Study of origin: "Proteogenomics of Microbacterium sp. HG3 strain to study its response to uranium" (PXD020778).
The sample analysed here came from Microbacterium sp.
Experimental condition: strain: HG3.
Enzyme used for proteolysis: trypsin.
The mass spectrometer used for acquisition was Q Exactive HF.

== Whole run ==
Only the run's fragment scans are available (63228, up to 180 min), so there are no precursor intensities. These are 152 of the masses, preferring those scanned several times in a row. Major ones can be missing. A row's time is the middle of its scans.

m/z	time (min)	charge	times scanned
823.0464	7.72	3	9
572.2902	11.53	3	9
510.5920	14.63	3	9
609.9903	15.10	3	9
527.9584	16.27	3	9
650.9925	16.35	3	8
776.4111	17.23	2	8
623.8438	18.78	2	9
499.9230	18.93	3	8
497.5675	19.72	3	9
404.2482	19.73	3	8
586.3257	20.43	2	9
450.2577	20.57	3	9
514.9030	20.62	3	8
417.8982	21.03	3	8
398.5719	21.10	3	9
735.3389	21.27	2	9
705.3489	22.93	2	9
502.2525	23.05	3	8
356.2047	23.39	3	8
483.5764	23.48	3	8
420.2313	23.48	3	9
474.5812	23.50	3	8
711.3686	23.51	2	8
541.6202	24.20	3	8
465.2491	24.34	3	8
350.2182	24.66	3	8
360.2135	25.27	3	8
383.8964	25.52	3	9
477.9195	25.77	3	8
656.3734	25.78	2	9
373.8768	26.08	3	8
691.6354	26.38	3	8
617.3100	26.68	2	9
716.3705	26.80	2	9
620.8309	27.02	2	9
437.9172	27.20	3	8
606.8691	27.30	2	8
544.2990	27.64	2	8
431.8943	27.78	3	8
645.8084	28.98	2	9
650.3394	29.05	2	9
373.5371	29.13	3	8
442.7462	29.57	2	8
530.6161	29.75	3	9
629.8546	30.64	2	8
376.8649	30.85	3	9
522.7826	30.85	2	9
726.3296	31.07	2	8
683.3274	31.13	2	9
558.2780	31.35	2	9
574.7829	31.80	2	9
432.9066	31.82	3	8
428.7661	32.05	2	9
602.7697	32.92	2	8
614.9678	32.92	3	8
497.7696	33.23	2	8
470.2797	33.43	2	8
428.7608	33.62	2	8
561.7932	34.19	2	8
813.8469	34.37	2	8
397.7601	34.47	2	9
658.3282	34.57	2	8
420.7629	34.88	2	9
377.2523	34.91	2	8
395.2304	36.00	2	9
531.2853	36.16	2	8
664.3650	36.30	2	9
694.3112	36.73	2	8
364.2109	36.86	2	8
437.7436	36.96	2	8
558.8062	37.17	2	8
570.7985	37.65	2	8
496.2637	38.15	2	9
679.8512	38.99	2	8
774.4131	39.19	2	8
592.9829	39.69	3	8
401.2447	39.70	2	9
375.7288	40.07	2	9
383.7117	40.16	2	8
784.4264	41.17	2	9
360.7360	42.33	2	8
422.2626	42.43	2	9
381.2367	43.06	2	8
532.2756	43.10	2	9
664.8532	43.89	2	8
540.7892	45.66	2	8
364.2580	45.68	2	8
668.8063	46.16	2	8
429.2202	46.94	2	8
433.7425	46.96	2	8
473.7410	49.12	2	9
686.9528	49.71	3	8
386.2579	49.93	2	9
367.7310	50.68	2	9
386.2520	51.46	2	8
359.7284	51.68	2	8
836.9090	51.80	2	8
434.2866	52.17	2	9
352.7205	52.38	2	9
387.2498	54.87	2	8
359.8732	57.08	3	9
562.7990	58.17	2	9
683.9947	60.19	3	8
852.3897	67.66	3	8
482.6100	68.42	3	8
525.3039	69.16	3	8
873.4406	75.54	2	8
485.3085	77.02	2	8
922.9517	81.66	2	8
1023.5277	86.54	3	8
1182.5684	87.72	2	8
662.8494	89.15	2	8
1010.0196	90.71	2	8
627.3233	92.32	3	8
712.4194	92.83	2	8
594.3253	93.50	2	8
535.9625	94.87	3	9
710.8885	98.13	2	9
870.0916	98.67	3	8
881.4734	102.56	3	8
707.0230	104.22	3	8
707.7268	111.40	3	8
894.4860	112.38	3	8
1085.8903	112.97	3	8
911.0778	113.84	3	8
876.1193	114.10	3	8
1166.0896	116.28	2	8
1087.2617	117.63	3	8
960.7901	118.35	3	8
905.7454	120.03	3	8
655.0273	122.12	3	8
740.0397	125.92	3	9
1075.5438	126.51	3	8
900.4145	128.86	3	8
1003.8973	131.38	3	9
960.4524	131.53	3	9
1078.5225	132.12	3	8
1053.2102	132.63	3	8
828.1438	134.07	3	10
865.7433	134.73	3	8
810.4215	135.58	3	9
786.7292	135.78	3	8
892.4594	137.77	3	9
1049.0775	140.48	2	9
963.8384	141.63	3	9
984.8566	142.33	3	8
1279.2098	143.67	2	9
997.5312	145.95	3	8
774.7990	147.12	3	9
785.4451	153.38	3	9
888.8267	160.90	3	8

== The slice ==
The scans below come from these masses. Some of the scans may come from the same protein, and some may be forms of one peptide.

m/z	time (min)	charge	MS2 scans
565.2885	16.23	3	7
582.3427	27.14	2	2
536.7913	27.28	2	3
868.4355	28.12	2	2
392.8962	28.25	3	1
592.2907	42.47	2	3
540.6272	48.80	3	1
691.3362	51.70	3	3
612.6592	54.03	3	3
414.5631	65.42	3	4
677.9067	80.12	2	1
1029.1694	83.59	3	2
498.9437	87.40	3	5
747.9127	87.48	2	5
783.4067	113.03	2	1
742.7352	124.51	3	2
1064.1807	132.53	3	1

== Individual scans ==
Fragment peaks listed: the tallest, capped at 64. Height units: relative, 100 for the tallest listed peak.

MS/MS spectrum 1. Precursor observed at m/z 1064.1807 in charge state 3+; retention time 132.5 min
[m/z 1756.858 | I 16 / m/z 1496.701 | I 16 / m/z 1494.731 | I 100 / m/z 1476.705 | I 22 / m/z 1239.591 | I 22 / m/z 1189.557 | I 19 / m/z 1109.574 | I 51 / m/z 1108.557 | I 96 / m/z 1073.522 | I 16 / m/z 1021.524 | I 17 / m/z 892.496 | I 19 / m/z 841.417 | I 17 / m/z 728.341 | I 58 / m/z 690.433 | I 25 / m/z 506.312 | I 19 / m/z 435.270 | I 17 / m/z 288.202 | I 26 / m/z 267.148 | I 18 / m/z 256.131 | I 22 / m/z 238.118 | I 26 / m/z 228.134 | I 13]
Fragment matches: y2 at 288.20 | y3 at 435.27 | y4 at 506.31 | y6 at 690.43 | y8 at 892.50 | y9 at 1021.52 | y10 at 1108.56 | y11 at 1239.59 | y14 at 1494.73 | b11 at 1189.56 | y14-H2O at 1476.71 | b7-NH3 at 728.34 | b8-NH3 at 841.42 | int NI at 228.13 | int PGT-H2O at 238.12 | int PGT at 256.13
Putative peptide: QFNAGNIISDEVFFNPGTMSESDIAAFLR
Conf.: probable, 90%

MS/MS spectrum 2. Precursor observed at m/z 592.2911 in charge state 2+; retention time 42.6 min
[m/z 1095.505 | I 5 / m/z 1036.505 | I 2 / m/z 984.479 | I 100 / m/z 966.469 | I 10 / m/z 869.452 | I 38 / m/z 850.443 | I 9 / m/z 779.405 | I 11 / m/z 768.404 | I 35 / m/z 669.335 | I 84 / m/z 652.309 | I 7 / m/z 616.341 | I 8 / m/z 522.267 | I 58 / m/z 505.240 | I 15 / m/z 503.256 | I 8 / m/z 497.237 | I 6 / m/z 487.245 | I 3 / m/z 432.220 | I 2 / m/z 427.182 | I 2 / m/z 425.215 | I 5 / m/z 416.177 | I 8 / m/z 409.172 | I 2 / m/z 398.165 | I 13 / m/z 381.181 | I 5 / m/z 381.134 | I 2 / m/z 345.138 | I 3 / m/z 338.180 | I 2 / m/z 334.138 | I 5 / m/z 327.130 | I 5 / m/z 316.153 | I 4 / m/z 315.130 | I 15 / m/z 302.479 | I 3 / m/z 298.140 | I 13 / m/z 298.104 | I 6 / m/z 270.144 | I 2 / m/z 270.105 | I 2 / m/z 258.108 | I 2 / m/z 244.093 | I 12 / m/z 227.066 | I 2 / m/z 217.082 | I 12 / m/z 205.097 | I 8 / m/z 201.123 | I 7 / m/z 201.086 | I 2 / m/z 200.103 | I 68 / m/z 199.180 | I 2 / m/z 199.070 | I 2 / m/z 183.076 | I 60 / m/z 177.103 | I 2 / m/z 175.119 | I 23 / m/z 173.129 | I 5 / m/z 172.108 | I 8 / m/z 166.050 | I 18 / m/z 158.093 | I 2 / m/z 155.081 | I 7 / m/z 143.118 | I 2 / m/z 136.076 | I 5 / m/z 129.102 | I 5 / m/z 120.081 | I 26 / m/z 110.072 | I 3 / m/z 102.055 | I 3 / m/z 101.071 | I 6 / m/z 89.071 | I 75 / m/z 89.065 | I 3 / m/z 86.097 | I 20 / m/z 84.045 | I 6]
Fragment matches: y1 at 175.12 | y2 at 338.18 | y3 at 425.22 | y4 at 522.27 | y5 at 669.34 | y6 at 768.40 | y7 at 869.45 | y8 at 984.48 | b2 at 200.10 | b3 at 315.13 | b4 at 416.18 | y1-NH3 at 158.09 | y4-NH3 at 505.24 | y5-NH3 at 652.31 | y8-H2O at 966.47 | y9-NH3 at 1095.51 | b2-NH3 at 183.08 | b3-NH3 at 298.10 | b4-H2O at 398.17 | b5-H2O at 497.24 | a2 at 172.11 | int TV-CO at 173.13 | int DT-H2O at 199.07 | int TV at 201.12 | int DT at 217.08 | int QD at 244.09 | int DTV-H2O at 298.14 | int DTV at 316.15 | int QDT-H2O at 327.13 | int QDT at 345.14 | immonium Q-NH3 at 84.05 | immonium Q at 101.07 | immonium F at 120.08 | immonium Y at 136.08
Putative peptide: AQDTVFPSYR
Conf.: confident, 99%
Likely co-fragmented peptide: FGEAYLAQER (2+, m/z 592.29): b2 at 205.10 | b3 at 334.14 | y3 at 432.22 | y4 at 503.26 | y5 at 616.34 | y6 at 779.41 | y7 at 850.44 | y9 at 1036.51

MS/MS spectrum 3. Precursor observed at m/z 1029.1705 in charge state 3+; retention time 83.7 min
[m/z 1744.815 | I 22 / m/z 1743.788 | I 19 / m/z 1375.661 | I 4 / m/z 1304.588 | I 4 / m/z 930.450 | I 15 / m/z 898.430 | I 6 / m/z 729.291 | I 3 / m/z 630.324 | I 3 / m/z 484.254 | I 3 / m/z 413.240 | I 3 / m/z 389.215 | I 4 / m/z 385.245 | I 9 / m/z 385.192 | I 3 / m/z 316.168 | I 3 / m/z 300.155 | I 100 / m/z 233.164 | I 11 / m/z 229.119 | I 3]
Fragment matches: y7 at 898.43 | y11 at 1304.59 | y12 at 1375.66 | y16 at 1743.79 | b3 at 300.16 | b4 at 413.24 | a4 at 385.25 | int LD at 229.12 | int PAFSVQ at 630.32
Putative peptide: ALDIPAFSVQYHPEAAAGPHDANYLFDR
Conf.: possible, 60%
Alternatives: none of these (possible, 40%)

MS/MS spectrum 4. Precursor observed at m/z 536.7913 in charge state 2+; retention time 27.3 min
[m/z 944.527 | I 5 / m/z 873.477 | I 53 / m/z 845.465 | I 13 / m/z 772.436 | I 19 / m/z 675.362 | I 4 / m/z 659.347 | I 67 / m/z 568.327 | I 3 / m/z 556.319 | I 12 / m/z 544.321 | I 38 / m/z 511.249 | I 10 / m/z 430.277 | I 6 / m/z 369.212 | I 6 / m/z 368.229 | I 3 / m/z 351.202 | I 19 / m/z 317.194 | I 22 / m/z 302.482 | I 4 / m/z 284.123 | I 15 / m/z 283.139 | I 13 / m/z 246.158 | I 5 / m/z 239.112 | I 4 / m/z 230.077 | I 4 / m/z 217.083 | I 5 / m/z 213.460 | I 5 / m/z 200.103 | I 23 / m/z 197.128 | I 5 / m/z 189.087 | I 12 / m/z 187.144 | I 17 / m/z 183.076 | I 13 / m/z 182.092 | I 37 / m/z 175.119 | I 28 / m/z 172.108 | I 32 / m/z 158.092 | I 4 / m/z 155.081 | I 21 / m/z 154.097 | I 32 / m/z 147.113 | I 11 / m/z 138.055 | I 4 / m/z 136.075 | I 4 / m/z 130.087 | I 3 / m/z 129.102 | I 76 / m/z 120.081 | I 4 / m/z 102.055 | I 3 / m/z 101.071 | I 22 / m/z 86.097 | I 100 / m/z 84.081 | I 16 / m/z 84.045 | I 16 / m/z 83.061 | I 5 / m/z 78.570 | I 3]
Fragment matches: y1 at 175.12 | y2 at 246.16 | y3 at 317.19 | y4 at 430.28 | y5 at 544.32 | y6 at 659.35 | y7 at 772.44 | y8 at 873.48 | y9 at 944.53 | b2 at 200.10 | y1-NH3 at 158.09 | b2-H2O at 182.09 | b2-NH3 at 183.08 | b3-H2O at 283.14 | b3-NH3 at 284.12 | b5-H2O at 511.25 | a1 at 101.07 | a2 at 172.11 | int DN at 230.08 | immonium Q-NH3 at 84.05 | immonium L/I at 86.10
Putative peptide: QATIDNLAAR
Conf.: confident, 99%

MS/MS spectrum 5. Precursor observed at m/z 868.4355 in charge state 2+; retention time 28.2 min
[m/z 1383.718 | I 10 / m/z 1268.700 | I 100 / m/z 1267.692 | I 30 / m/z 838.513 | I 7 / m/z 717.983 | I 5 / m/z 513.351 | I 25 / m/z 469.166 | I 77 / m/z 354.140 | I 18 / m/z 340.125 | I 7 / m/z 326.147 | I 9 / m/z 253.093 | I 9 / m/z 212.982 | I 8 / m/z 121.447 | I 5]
Fragment matches: y4 at 513.35 | y7 at 838.51 | y12 at 1267.69 | b3 at 354.14 | b4 at 469.17 | a3 at 326.15 | int HD at 253.09 | int SHD at 340.13
Putative peptide: [Acetyl]-SSHDPSSSAPIDIKPR
Conf.: probable, 90%

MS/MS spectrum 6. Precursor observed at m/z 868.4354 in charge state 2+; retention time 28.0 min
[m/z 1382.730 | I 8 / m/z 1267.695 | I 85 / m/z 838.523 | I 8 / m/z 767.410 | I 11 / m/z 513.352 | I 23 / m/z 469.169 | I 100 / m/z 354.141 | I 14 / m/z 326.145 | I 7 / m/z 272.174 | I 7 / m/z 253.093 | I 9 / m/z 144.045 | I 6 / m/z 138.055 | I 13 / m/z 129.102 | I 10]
The same precursor as scan 5 and at about the same time. Shared peaks include scan 5's b3, b4, y4, y7 and y12.
Fragment matches: y2 at 272.17 | y4 at 513.35 | y7 at 838.52 | y12 at 1267.70 | y13 at 1382.73 | b3 at 354.14 | b4 at 469.17 | a3 at 326.15 | int HD at 253.09
Putative peptide: [Acetyl]-SSHDPSSSAPIDIKPR
Conf.: probable, 90%

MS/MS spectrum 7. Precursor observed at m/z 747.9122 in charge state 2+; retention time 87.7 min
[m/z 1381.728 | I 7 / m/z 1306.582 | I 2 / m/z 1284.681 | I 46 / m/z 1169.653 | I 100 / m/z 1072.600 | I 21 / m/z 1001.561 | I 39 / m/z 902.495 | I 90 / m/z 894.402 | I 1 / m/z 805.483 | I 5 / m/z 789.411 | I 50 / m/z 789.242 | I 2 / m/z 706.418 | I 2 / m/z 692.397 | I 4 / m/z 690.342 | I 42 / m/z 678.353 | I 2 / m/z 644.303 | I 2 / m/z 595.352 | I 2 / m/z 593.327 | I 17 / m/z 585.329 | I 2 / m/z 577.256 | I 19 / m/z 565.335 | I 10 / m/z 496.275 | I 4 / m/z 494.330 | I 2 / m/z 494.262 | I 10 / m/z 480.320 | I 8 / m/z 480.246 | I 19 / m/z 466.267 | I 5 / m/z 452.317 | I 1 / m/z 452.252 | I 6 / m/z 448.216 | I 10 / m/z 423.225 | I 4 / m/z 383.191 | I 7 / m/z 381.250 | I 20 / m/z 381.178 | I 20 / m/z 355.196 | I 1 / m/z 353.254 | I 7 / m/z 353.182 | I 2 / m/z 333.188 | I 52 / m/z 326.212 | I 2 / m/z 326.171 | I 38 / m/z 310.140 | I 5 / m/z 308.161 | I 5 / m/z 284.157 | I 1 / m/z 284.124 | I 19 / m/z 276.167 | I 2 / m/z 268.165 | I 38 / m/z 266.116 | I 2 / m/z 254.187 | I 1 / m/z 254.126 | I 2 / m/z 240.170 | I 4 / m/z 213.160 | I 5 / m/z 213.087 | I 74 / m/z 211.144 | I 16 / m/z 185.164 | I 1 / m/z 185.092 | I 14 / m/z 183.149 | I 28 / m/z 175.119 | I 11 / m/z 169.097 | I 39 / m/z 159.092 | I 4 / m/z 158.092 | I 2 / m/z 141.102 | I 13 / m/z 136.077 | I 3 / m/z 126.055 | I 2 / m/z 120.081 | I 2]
Fragment matches: y1 at 175.12 | y2 at 276.17 | y3 at 333.19 | y4 at 448.22 | y5 at 577.26 | y6 at 690.34 | y7 at 789.41 | y8 at 902.50 | y9 at 1001.56 | y10 at 1072.60 | y11 at 1169.65 | y11++ at 585.33 | y12 at 1284.68 | y13 at 1381.73 | b2 at 211.14 | b3 at 326.17 | b4 at 423.23 | b5 at 494.26 | b6 at 593.33 | b7 at 706.42 | b8 at 805.48 | y1-NH3 at 158.09 | b3-H2O at 308.16 | a2 at 183.15 | a5 at 466.27 | a6 at 565.34 | int PA-CO at 141.10 | int PA at 169.10 | int PD-CO at 185.09 | int VL-CO at 185.16 | int PD at 213.09 | int VL at 213.16 | int PAV at 268.17 | int DPA at 284.12 | int PDP at 310.14 | int PDPA at 381.18 | int PAVL at 381.25 | int DPAV at 383.19 | int PDPAV at 480.25 | int PAVLV at 480.32
Putative peptide: LPDPAVLVLEDGTR
Conf.: confident, 99%

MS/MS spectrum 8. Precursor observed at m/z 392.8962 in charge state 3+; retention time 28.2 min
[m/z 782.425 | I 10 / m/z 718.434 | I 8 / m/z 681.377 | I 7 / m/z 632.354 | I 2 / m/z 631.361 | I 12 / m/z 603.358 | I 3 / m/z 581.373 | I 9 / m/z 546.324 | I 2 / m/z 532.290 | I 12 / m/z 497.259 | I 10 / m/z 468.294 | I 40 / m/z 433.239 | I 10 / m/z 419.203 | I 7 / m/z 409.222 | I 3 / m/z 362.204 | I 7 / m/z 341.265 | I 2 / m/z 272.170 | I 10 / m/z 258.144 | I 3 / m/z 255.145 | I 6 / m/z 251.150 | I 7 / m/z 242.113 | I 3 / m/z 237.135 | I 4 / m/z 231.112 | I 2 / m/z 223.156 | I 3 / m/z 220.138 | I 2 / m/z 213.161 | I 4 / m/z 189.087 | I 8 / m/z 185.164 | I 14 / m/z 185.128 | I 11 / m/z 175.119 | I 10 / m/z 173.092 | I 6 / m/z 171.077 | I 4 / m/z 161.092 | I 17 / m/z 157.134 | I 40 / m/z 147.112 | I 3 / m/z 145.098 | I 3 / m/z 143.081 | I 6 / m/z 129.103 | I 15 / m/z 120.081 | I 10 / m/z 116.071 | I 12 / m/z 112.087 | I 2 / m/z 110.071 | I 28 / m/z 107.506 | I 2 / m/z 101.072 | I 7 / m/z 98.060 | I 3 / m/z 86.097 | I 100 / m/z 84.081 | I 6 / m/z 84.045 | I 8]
Fragment matches: y1 at 147.11 | y3 at 362.20 | y4 at 433.24 | y5 at 546.32 | b3 at 419.20 | b4 at 532.29 | b5 at 631.36 | y1-H2O at 129.10 | y2-NH3 at 258.14 | y3-NH3++ at 173.09 | a5 at 603.36 | immonium Q-NH3 at 84.05 | immonium K-NH3 at 84.08 | immonium L/I at 86.10 | immonium Q at 101.07 | immonium R-NH3 at 112.09 | immonium F at 120.08
Putative peptide: FRDLVIASQK
Conf.: confident, 99%

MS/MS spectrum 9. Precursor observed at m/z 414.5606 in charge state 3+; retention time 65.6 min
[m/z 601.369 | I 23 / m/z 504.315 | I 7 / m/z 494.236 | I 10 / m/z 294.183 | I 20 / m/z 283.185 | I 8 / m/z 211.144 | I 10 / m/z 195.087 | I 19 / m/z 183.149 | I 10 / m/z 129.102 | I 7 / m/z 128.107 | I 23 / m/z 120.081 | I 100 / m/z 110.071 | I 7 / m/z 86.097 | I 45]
Fragment matches: y2 at 294.18 | y4 at 504.32 | y5 at 601.37 | b2 at 195.09 | b5 at 494.24 | y1-H2O at 129.10 | int PI-CO at 183.15 | int PI at 211.14 | immonium L/I at 86.10 | immonium H at 110.07 | immonium F at 120.08
Putative peptide: GHLDAFPPIFK
Conf.: confident, 99%

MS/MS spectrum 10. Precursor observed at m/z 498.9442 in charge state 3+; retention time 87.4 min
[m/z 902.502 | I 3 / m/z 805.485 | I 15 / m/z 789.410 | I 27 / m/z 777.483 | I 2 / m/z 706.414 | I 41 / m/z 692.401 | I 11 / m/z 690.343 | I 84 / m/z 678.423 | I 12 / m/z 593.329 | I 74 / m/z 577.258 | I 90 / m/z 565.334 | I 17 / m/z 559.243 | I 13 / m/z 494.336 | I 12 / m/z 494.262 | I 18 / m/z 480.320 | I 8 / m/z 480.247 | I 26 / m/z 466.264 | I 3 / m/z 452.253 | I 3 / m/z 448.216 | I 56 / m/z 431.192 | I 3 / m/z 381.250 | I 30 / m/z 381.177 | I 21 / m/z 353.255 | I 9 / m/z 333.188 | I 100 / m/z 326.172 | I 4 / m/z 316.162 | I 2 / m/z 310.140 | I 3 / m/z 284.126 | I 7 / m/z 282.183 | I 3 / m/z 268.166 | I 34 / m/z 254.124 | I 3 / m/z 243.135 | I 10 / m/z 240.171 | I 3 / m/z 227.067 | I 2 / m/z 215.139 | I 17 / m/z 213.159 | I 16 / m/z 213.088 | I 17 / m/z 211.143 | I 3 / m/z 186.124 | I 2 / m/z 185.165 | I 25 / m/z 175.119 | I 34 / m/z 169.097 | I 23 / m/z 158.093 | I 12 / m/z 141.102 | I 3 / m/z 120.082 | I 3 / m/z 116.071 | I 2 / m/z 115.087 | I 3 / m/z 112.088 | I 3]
Same neutral mass as scan 7, in a different charge state and at about the same time. Recurring here: scan 7's b8, y1, y3, y4, y5, y6, y7 and y8.
Fragment matches: y1 at 175.12 | y3 at 333.19 | y4 at 448.22 | y5 at 577.26 | y6 at 690.34 | y7 at 789.41 | y8 at 902.50 | b2 at 211.14 | b3 at 326.17 | b5 at 494.26 | b6 at 593.33 | b7 at 706.41 | b8 at 805.49 | y1-NH3 at 158.09 | y3-NH3 at 316.16 | y4-NH3 at 431.19 | y5-H2O at 559.24 | a5 at 466.26 | a6 at 565.33 | a7 at 678.42 | a8 at 777.48 | int PA-CO at 141.10 | int PA at 169.10 | int VL-CO at 185.17 | int PD at 213.09 | int VL at 213.16 | int LE-CO at 215.14 | int LE at 243.14 | int PAV at 268.17 | int DPA at 284.13 | int PDP at 310.14 | int PDPA at 381.18 | int PAVL at 381.25 | int PDPAV at 480.25 | int PAVLV at 480.32 | immonium R-NH3 at 112.09
Putative peptide: LPDPAVLVLEDGTR
Conf.: confident, 99%

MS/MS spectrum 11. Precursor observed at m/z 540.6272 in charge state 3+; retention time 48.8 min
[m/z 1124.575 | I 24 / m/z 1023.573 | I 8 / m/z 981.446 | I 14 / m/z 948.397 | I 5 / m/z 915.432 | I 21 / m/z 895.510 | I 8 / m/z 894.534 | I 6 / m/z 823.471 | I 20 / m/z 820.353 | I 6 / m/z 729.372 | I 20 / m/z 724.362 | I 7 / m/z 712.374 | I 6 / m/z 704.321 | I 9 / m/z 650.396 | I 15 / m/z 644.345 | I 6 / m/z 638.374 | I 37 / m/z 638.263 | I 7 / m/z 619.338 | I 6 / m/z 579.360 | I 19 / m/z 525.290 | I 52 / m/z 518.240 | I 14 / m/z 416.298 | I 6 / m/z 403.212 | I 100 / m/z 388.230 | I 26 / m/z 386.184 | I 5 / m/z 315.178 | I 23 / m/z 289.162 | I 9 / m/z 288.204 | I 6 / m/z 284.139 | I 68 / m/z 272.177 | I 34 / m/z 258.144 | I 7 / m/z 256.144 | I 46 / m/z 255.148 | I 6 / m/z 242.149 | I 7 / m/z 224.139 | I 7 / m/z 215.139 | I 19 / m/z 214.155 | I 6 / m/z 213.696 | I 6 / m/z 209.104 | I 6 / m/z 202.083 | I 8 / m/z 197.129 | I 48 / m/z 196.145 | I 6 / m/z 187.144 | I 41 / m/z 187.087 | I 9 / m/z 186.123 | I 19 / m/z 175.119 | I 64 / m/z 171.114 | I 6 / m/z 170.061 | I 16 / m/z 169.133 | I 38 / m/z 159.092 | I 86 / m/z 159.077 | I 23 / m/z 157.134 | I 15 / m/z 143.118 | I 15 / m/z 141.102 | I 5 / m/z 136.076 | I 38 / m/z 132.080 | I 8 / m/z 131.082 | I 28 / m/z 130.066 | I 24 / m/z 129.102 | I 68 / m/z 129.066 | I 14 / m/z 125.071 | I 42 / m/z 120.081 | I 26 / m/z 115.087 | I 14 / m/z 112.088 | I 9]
Fragment matches: y1 at 175.12 | y2 at 289.16 | y3 at 388.23 | y4 at 525.29 | y5 at 638.37 | y8 at 894.53 | y10 at 1124.58 | y11++ at 619.34 | y12++ at 712.37 | b2 at 197.13 | a2 at 169.13 | immonium R-NH3 at 112.09 | immonium W at 159.09
Putative peptide: VPWIDDAGKLHVNR
Conf.: confident, 99%
Likely co-fragmented peptide: SARPPYGADWDPMR (3+, m/z 540.25): b2 at 159.08 | b3 at 315.18 | y3 at 403.21 | y4 at 518.24 | y5 at 704.32 | b7 at 729.37 | b9 at 915.43

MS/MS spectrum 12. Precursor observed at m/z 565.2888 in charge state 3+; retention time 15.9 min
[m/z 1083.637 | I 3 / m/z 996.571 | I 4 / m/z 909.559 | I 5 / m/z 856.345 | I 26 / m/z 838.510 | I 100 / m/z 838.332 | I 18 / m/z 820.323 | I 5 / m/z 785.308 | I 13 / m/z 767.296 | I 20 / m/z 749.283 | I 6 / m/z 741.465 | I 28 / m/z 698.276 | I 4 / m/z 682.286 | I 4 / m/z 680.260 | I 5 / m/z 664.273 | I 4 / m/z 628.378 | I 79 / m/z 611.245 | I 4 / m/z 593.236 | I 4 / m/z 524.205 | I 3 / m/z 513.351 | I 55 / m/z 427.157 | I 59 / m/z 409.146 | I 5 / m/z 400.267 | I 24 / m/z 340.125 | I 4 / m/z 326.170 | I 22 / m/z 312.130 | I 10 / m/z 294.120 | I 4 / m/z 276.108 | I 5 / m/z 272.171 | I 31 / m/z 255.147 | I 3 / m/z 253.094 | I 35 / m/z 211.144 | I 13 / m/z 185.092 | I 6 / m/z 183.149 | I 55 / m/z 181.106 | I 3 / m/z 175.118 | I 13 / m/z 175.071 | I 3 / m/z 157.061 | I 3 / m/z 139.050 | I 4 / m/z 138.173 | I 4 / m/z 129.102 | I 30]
Against scan 6, this peptide measures about 42.01 Da lighter. Shared peaks include scan 6's y2, y4 and y7. Moved by the same mass: scan 6's b3 to 312.13, b4 to 427.16.
Fragment matches: y1 at 175.12 | y2 at 272.17 | y3 at 400.27 | y4 at 513.35 | y5 at 628.38 | y6 at 741.47 | y7 at 838.51 | y8 at 909.56 | y9 at 996.57 | y10 at 1083.64 | b2 at 175.07 | b3 at 312.13 | b4 at 427.16 | b5 at 524.21 | b6 at 611.25 | b7 at 698.28 | b8 at 785.31 | b9 at 856.35 | y2-NH3 at 255.15 | b2-H2O at 157.06 | b3-H2O at 294.12 | b4-H2O at 409.15 | b6-H2O at 593.24 | b7-H2O at 680.26 | b8-H2O at 767.30 | b9-H2O at 838.33 | int PI-CO at 183.15 | int PS at 185.09 | int PI at 211.14 | int HD at 253.09 | int PID at 326.17 | int SHD at 340.13
Putative peptide: SSHDPSSSAPIDIKPR
Conf.: confident, 99%

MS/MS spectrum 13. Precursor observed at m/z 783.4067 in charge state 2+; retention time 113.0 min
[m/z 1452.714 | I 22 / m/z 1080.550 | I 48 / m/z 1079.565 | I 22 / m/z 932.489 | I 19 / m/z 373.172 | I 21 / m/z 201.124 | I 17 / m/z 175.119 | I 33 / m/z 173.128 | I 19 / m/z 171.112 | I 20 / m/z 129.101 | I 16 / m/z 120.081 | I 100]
Fragment matches: y1 at 175.12 | y7 at 932.49 | y8 at 1079.57 | b2 at 171.11 | b4 at 373.17 | int SI-CO at 173.13 | int SI at 201.12 | immonium F at 120.08
Putative peptide: IGSDLFESIEWLR isolated at M+1
Conf.: probable, 90%

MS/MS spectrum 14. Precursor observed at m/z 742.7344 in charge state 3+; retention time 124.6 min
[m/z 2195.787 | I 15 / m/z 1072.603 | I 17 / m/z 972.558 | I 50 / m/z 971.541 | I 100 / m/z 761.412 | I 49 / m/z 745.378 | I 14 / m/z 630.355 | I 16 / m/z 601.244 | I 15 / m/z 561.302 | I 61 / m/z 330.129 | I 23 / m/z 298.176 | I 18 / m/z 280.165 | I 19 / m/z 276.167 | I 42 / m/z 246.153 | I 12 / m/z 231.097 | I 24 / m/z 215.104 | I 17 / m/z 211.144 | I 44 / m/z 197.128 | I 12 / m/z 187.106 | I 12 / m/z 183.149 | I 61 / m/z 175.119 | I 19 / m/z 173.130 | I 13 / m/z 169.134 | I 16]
Fragment matches: y1 at 175.12 | y2 at 276.17 | y5 at 561.30 | y7 at 761.41 | y9 at 971.54 | y10 at 1072.60 | b6 at 601.24 | int PL-CO at 183.15 | int DV-CO at 187.11 | int PL at 211.14 | int DV at 215.10 | int ET at 231.10 | int VTP-H2O at 280.17 | int VTP at 298.18 | int DVD at 330.13
Putative peptide: GDVDDVLLLDVTPLSLGVETR
Conf.: probable, 90%

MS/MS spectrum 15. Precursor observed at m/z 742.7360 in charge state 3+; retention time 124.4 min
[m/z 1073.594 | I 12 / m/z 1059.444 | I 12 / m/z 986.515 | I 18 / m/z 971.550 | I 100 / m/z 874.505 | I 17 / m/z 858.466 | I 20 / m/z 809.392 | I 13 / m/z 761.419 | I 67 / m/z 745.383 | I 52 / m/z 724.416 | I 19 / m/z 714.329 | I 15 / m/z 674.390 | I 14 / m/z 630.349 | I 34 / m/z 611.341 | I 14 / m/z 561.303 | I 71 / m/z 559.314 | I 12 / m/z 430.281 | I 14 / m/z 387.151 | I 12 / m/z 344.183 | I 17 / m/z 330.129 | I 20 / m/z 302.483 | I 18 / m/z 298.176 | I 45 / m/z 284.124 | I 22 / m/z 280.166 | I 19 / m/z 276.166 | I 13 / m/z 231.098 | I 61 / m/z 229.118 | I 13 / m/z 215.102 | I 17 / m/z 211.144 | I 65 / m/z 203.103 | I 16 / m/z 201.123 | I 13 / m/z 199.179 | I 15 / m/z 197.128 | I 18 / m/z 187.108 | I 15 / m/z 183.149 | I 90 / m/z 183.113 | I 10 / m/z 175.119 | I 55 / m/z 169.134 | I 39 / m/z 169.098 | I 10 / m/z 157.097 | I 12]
The same precursor as scan 14 and at about the same time. The peaks in common include scan 14's y1, y2, y5, y7 and y9.
Fragment matches: y1 at 175.12 | y2 at 276.17 | y5 at 561.30 | y6 at 674.39 | y7 at 761.42 | y8 at 874.51 | y9 at 971.55 | b4 at 387.15 | b7 at 714.33 | b8-H2O at 809.39 | int VTP-H2O at 280.17 | int VTP at 298.18 | int DVD at 330.13
Putative peptide: GDVDDVLLLDVTPLSLGVETR
Conf.: probable, 90%

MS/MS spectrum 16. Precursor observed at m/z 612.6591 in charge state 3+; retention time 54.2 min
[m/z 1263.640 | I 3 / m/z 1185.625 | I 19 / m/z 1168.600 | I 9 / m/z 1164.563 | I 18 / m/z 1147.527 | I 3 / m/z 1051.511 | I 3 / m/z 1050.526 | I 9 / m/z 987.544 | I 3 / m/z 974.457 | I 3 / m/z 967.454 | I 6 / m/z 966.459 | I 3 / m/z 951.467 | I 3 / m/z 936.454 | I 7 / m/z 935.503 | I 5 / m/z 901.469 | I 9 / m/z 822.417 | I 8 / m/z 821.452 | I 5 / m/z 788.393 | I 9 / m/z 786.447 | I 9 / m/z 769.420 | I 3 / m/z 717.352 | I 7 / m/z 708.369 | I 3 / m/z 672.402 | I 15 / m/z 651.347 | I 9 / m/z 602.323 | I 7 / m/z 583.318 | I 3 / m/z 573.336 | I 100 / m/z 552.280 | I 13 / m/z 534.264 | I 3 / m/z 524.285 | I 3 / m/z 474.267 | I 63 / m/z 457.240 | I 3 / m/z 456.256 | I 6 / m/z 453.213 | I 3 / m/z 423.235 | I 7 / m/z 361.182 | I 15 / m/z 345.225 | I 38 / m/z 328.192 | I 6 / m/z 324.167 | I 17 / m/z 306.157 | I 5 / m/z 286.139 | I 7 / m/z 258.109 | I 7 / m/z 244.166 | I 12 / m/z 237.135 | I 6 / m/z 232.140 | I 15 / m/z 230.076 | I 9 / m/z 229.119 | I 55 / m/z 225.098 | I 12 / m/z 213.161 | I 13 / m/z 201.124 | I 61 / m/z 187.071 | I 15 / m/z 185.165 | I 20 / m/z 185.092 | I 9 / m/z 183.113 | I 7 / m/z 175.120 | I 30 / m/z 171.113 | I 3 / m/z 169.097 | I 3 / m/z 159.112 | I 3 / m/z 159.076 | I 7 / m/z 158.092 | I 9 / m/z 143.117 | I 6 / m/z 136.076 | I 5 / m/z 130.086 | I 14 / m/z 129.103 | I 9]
Fragment matches: y1 at 175.12 | y3 at 345.23 | y4 at 474.27 | y5 at 573.34 | y6 at 672.40 | y7 at 786.45 | y8 at 901.47 | y11 at 1185.63 | b2 at 229.12 | b3 at 328.19 | b5 at 552.28 | b6 at 651.35 | b7 at 708.37 | b8 at 821.45 | b9 at 935.50 | b10 at 1050.53 | b11 at 1164.56 | b12 at 1263.64 | y1-NH3 at 158.09 | y4-H2O at 456.26 | y4-NH3 at 457.24 | y7-NH3 at 769.42 | y11-NH3 at 1168.60 | b5-H2O at 534.26 | b11-NH3 at 1147.53 | b16-H2O++ at 822.42 | a2 at 201.12 | a5 at 524.29 | int GL-CO at 143.12 | int EG-CO at 159.08 | int GL at 171.11 | int EG at 187.07 | int SH at 225.10 | int ND at 230.08 | int HV at 237.14 | int VEG at 286.14 | int VSH-H2O at 306.16 | int VSH at 324.17 | int VSHV at 423.24 | int EVSH at 453.21
Putative peptide: VEVSHVGLNDNVVEGLR
Conf.: confident, 99%

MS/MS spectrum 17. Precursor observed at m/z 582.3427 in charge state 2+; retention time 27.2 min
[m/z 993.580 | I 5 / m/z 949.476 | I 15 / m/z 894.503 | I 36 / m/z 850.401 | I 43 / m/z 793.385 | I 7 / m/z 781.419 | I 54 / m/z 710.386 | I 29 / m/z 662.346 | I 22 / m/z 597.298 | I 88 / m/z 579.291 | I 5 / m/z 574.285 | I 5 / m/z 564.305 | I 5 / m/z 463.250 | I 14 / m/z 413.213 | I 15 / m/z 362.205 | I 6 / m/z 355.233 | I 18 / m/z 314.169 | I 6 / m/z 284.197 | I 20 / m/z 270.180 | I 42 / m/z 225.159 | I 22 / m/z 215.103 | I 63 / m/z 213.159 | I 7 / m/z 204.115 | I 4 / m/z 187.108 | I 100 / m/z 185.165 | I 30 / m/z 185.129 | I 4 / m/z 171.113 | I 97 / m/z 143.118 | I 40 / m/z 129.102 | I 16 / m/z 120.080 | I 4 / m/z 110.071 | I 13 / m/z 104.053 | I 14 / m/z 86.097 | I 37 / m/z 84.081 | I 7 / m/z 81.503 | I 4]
Fragment matches: y3 at 413.21 | y5 at 597.30 | y6 at 710.39 | y7 at 781.42 | y8 at 894.50 | y9 at 993.58 | b2 at 171.11 | b3 at 270.18 | y1-H2O at 129.10 | y5-H2O at 579.29 | a2 at 143.12 | int IA at 185.13 | int VI-CO at 185.17 | int VI at 213.16 | int AVI at 284.20 | int AVIA at 355.23 | immonium K-NH3 at 84.08 | immonium L/I at 86.10 | immonium H at 110.07
Putative peptide: VAVIAIPSHEK
Conf.: confident, 99%
Likely co-fragmented peptide: DVVGMAQTGTGK (2+, m/z 582.29): b2 at 215.10 | b3 at 314.17 | y4 at 362.21 | y5 at 463.25 | y7 at 662.35 | y8 at 793.39 | y10 at 949.48

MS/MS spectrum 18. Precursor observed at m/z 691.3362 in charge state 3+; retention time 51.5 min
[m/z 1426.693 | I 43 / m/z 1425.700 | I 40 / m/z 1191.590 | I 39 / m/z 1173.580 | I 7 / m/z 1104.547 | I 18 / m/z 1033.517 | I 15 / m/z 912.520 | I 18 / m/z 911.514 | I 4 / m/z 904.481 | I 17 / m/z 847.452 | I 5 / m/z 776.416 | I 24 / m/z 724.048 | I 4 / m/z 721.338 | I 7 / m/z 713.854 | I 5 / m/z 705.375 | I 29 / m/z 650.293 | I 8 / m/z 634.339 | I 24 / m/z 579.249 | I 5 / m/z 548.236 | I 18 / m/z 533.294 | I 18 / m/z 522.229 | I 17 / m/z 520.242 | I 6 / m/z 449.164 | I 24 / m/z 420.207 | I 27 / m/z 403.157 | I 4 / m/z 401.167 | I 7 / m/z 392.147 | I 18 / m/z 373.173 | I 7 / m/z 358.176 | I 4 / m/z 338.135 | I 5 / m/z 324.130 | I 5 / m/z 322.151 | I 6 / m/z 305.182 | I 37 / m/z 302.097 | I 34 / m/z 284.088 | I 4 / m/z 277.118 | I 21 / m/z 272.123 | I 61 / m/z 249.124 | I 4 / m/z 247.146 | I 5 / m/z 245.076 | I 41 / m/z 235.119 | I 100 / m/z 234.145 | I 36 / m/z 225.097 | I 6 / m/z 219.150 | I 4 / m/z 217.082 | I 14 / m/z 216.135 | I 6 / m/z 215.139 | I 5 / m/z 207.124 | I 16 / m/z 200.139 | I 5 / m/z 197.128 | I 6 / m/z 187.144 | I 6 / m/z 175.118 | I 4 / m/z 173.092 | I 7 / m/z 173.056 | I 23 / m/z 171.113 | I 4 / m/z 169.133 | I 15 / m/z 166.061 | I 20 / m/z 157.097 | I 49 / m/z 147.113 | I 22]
Fragment matches: y1 at 147.11 | y2 at 234.15 | y3 at 305.18 | y4 at 420.21 | y5 at 533.29 | y6 at 634.34 | y7 at 705.38 | y8 at 776.42 | y9 at 847.45 | y10 at 904.48 | y11 at 1033.52 | y12 at 1104.55 | y13 at 1191.59 | y15 at 1425.70 | b2 at 157.10 | b3 at 272.12 | b4 at 401.17 | b5 at 548.24 | b10++ at 520.24 | y2-H2O at 216.14 | y13-H2O at 1173.58 | a4 at 373.17 | int VP-CO at 169.13 | int GD at 173.06 | int AT at 173.09 | int TL-CO at 187.14 | int VP at 197.13 | int PH-CO at 207.12 | int TL at 215.14 | int DE-CO at 217.08 | int FV-CO at 219.15 | int HS at 225.10 | int PH at 235.12 | int DE at 245.08 | int FV at 247.15 | int EF-CO at 249.12 | int EF at 277.12 | int GDE-H2O at 284.09 | int GDE at 302.10 | int PHS at 322.15 | int DEF at 392.15 | int GDEF at 449.16 | int PHSAE at 522.23 | int PHSAEG at 579.25 | y15 13C at 1426.69
Putative peptide: VGDEFVPHSAEGAAATLDASK
Conf.: confident, 99%

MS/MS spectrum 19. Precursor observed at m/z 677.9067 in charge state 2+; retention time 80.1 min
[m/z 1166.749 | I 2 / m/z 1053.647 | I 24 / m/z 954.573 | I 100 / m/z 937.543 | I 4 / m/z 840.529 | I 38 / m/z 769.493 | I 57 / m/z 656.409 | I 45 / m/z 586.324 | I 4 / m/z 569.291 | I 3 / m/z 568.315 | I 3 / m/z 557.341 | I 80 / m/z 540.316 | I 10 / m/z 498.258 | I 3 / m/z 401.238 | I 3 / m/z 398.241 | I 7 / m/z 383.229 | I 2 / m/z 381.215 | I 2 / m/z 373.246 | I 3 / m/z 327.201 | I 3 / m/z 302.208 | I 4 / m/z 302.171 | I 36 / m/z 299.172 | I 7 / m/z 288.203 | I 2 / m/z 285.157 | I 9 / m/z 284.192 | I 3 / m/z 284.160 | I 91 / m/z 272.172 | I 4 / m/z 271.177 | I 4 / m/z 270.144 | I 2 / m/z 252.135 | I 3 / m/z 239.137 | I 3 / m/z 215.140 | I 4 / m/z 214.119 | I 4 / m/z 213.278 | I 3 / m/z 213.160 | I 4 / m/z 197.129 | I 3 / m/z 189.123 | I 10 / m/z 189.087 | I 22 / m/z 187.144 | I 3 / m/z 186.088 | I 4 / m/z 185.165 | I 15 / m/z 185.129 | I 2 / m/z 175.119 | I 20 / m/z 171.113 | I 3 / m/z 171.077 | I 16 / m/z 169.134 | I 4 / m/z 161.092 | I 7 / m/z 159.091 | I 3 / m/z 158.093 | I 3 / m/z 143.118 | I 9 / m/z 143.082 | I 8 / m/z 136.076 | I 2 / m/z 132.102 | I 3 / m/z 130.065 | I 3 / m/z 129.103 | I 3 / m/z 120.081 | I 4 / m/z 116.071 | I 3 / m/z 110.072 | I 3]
Fragment matches: y1 at 175.12 | y2 at 288.20 | y5 at 557.34 | y6 at 656.41 | y7 at 769.49 | y8 at 840.53 | y9 at 954.57 | y10 at 1053.65 | b2 at 189.09 | b3 at 302.17 | b4 at 401.24 | b6 at 586.32 | y1-NH3 at 158.09 | y2-NH3 at 271.18 | y5-NH3 at 540.32 | y9-NH3 at 937.54 | b2-H2O at 171.08 | b3-H2O at 284.16 | b4-H2O at 383.23 | b5-NH3 at 498.26 | b6-H2O at 568.32 | b6-NH3 at 569.29 | a2 at 161.09 | a4 at 373.25 | int VP-CO at 169.13 | int AL at 185.13 | int LV-CO at 185.17 | int NA at 186.09 | int TL-CO at 187.14 | int VP at 197.13 | int LV at 213.16 | int VN at 214.12 | int TL at 215.14 | int PTA-H2O at 252.14 | int PTA at 270.14 | int VNA at 285.16 | int NAL at 299.17 | int LVN at 327.20 | int LVNA at 398.24
Putative peptide: STLVNALVPTALR
Conf.: confident, 99%

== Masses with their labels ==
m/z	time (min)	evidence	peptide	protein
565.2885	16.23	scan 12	SSHDPSSSAPIDIKPR	-
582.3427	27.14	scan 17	VAVIAIPSHEK	-
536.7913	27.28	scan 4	QATIDNLAAR	carA
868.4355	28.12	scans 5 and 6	[Acetyl]-SSHDPSSSAPIDIKPR	-
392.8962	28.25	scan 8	FRDLVIASQK	carA
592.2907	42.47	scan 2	AQDTVFPSYR	-
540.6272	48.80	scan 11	VPWIDDAGKLHVNR	-
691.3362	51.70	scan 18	VGDEFVPHSAEGAAATLDASK	-
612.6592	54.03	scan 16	VEVSHVGLNDNVVEGLR	carA
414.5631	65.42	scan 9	GHLDAFPPIFK	-
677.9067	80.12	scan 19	STLVNALVPTALR	-
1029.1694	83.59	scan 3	ALDIPAFSVQYHPEAAAGPHDANYLFDR (uncertain)	carA, if the peptide is right
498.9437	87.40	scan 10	LPDPAVLVLEDGTR	carA
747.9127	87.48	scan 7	LPDPAVLVLEDGTR	carA
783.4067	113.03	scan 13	IGSDLFESIEWLR isolated at M+1	-
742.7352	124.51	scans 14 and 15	GDVDDVLLLDVTPLSLGVETR	-
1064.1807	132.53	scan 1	QFNAGNIISDEVFFNPGTMSESDIAAFLR	-

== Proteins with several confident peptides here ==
- Scans 4, 7, 8, 10 and 16: 4 peptides of Carbamoyl phosphate synthase small chain (carA, A0A4Y4B5E5, Microbacterium maritypicum). These scans cover residues 15-28, 205-214, 335-351 and 380-389 of its 392 residues. Scan 3 may belong here too.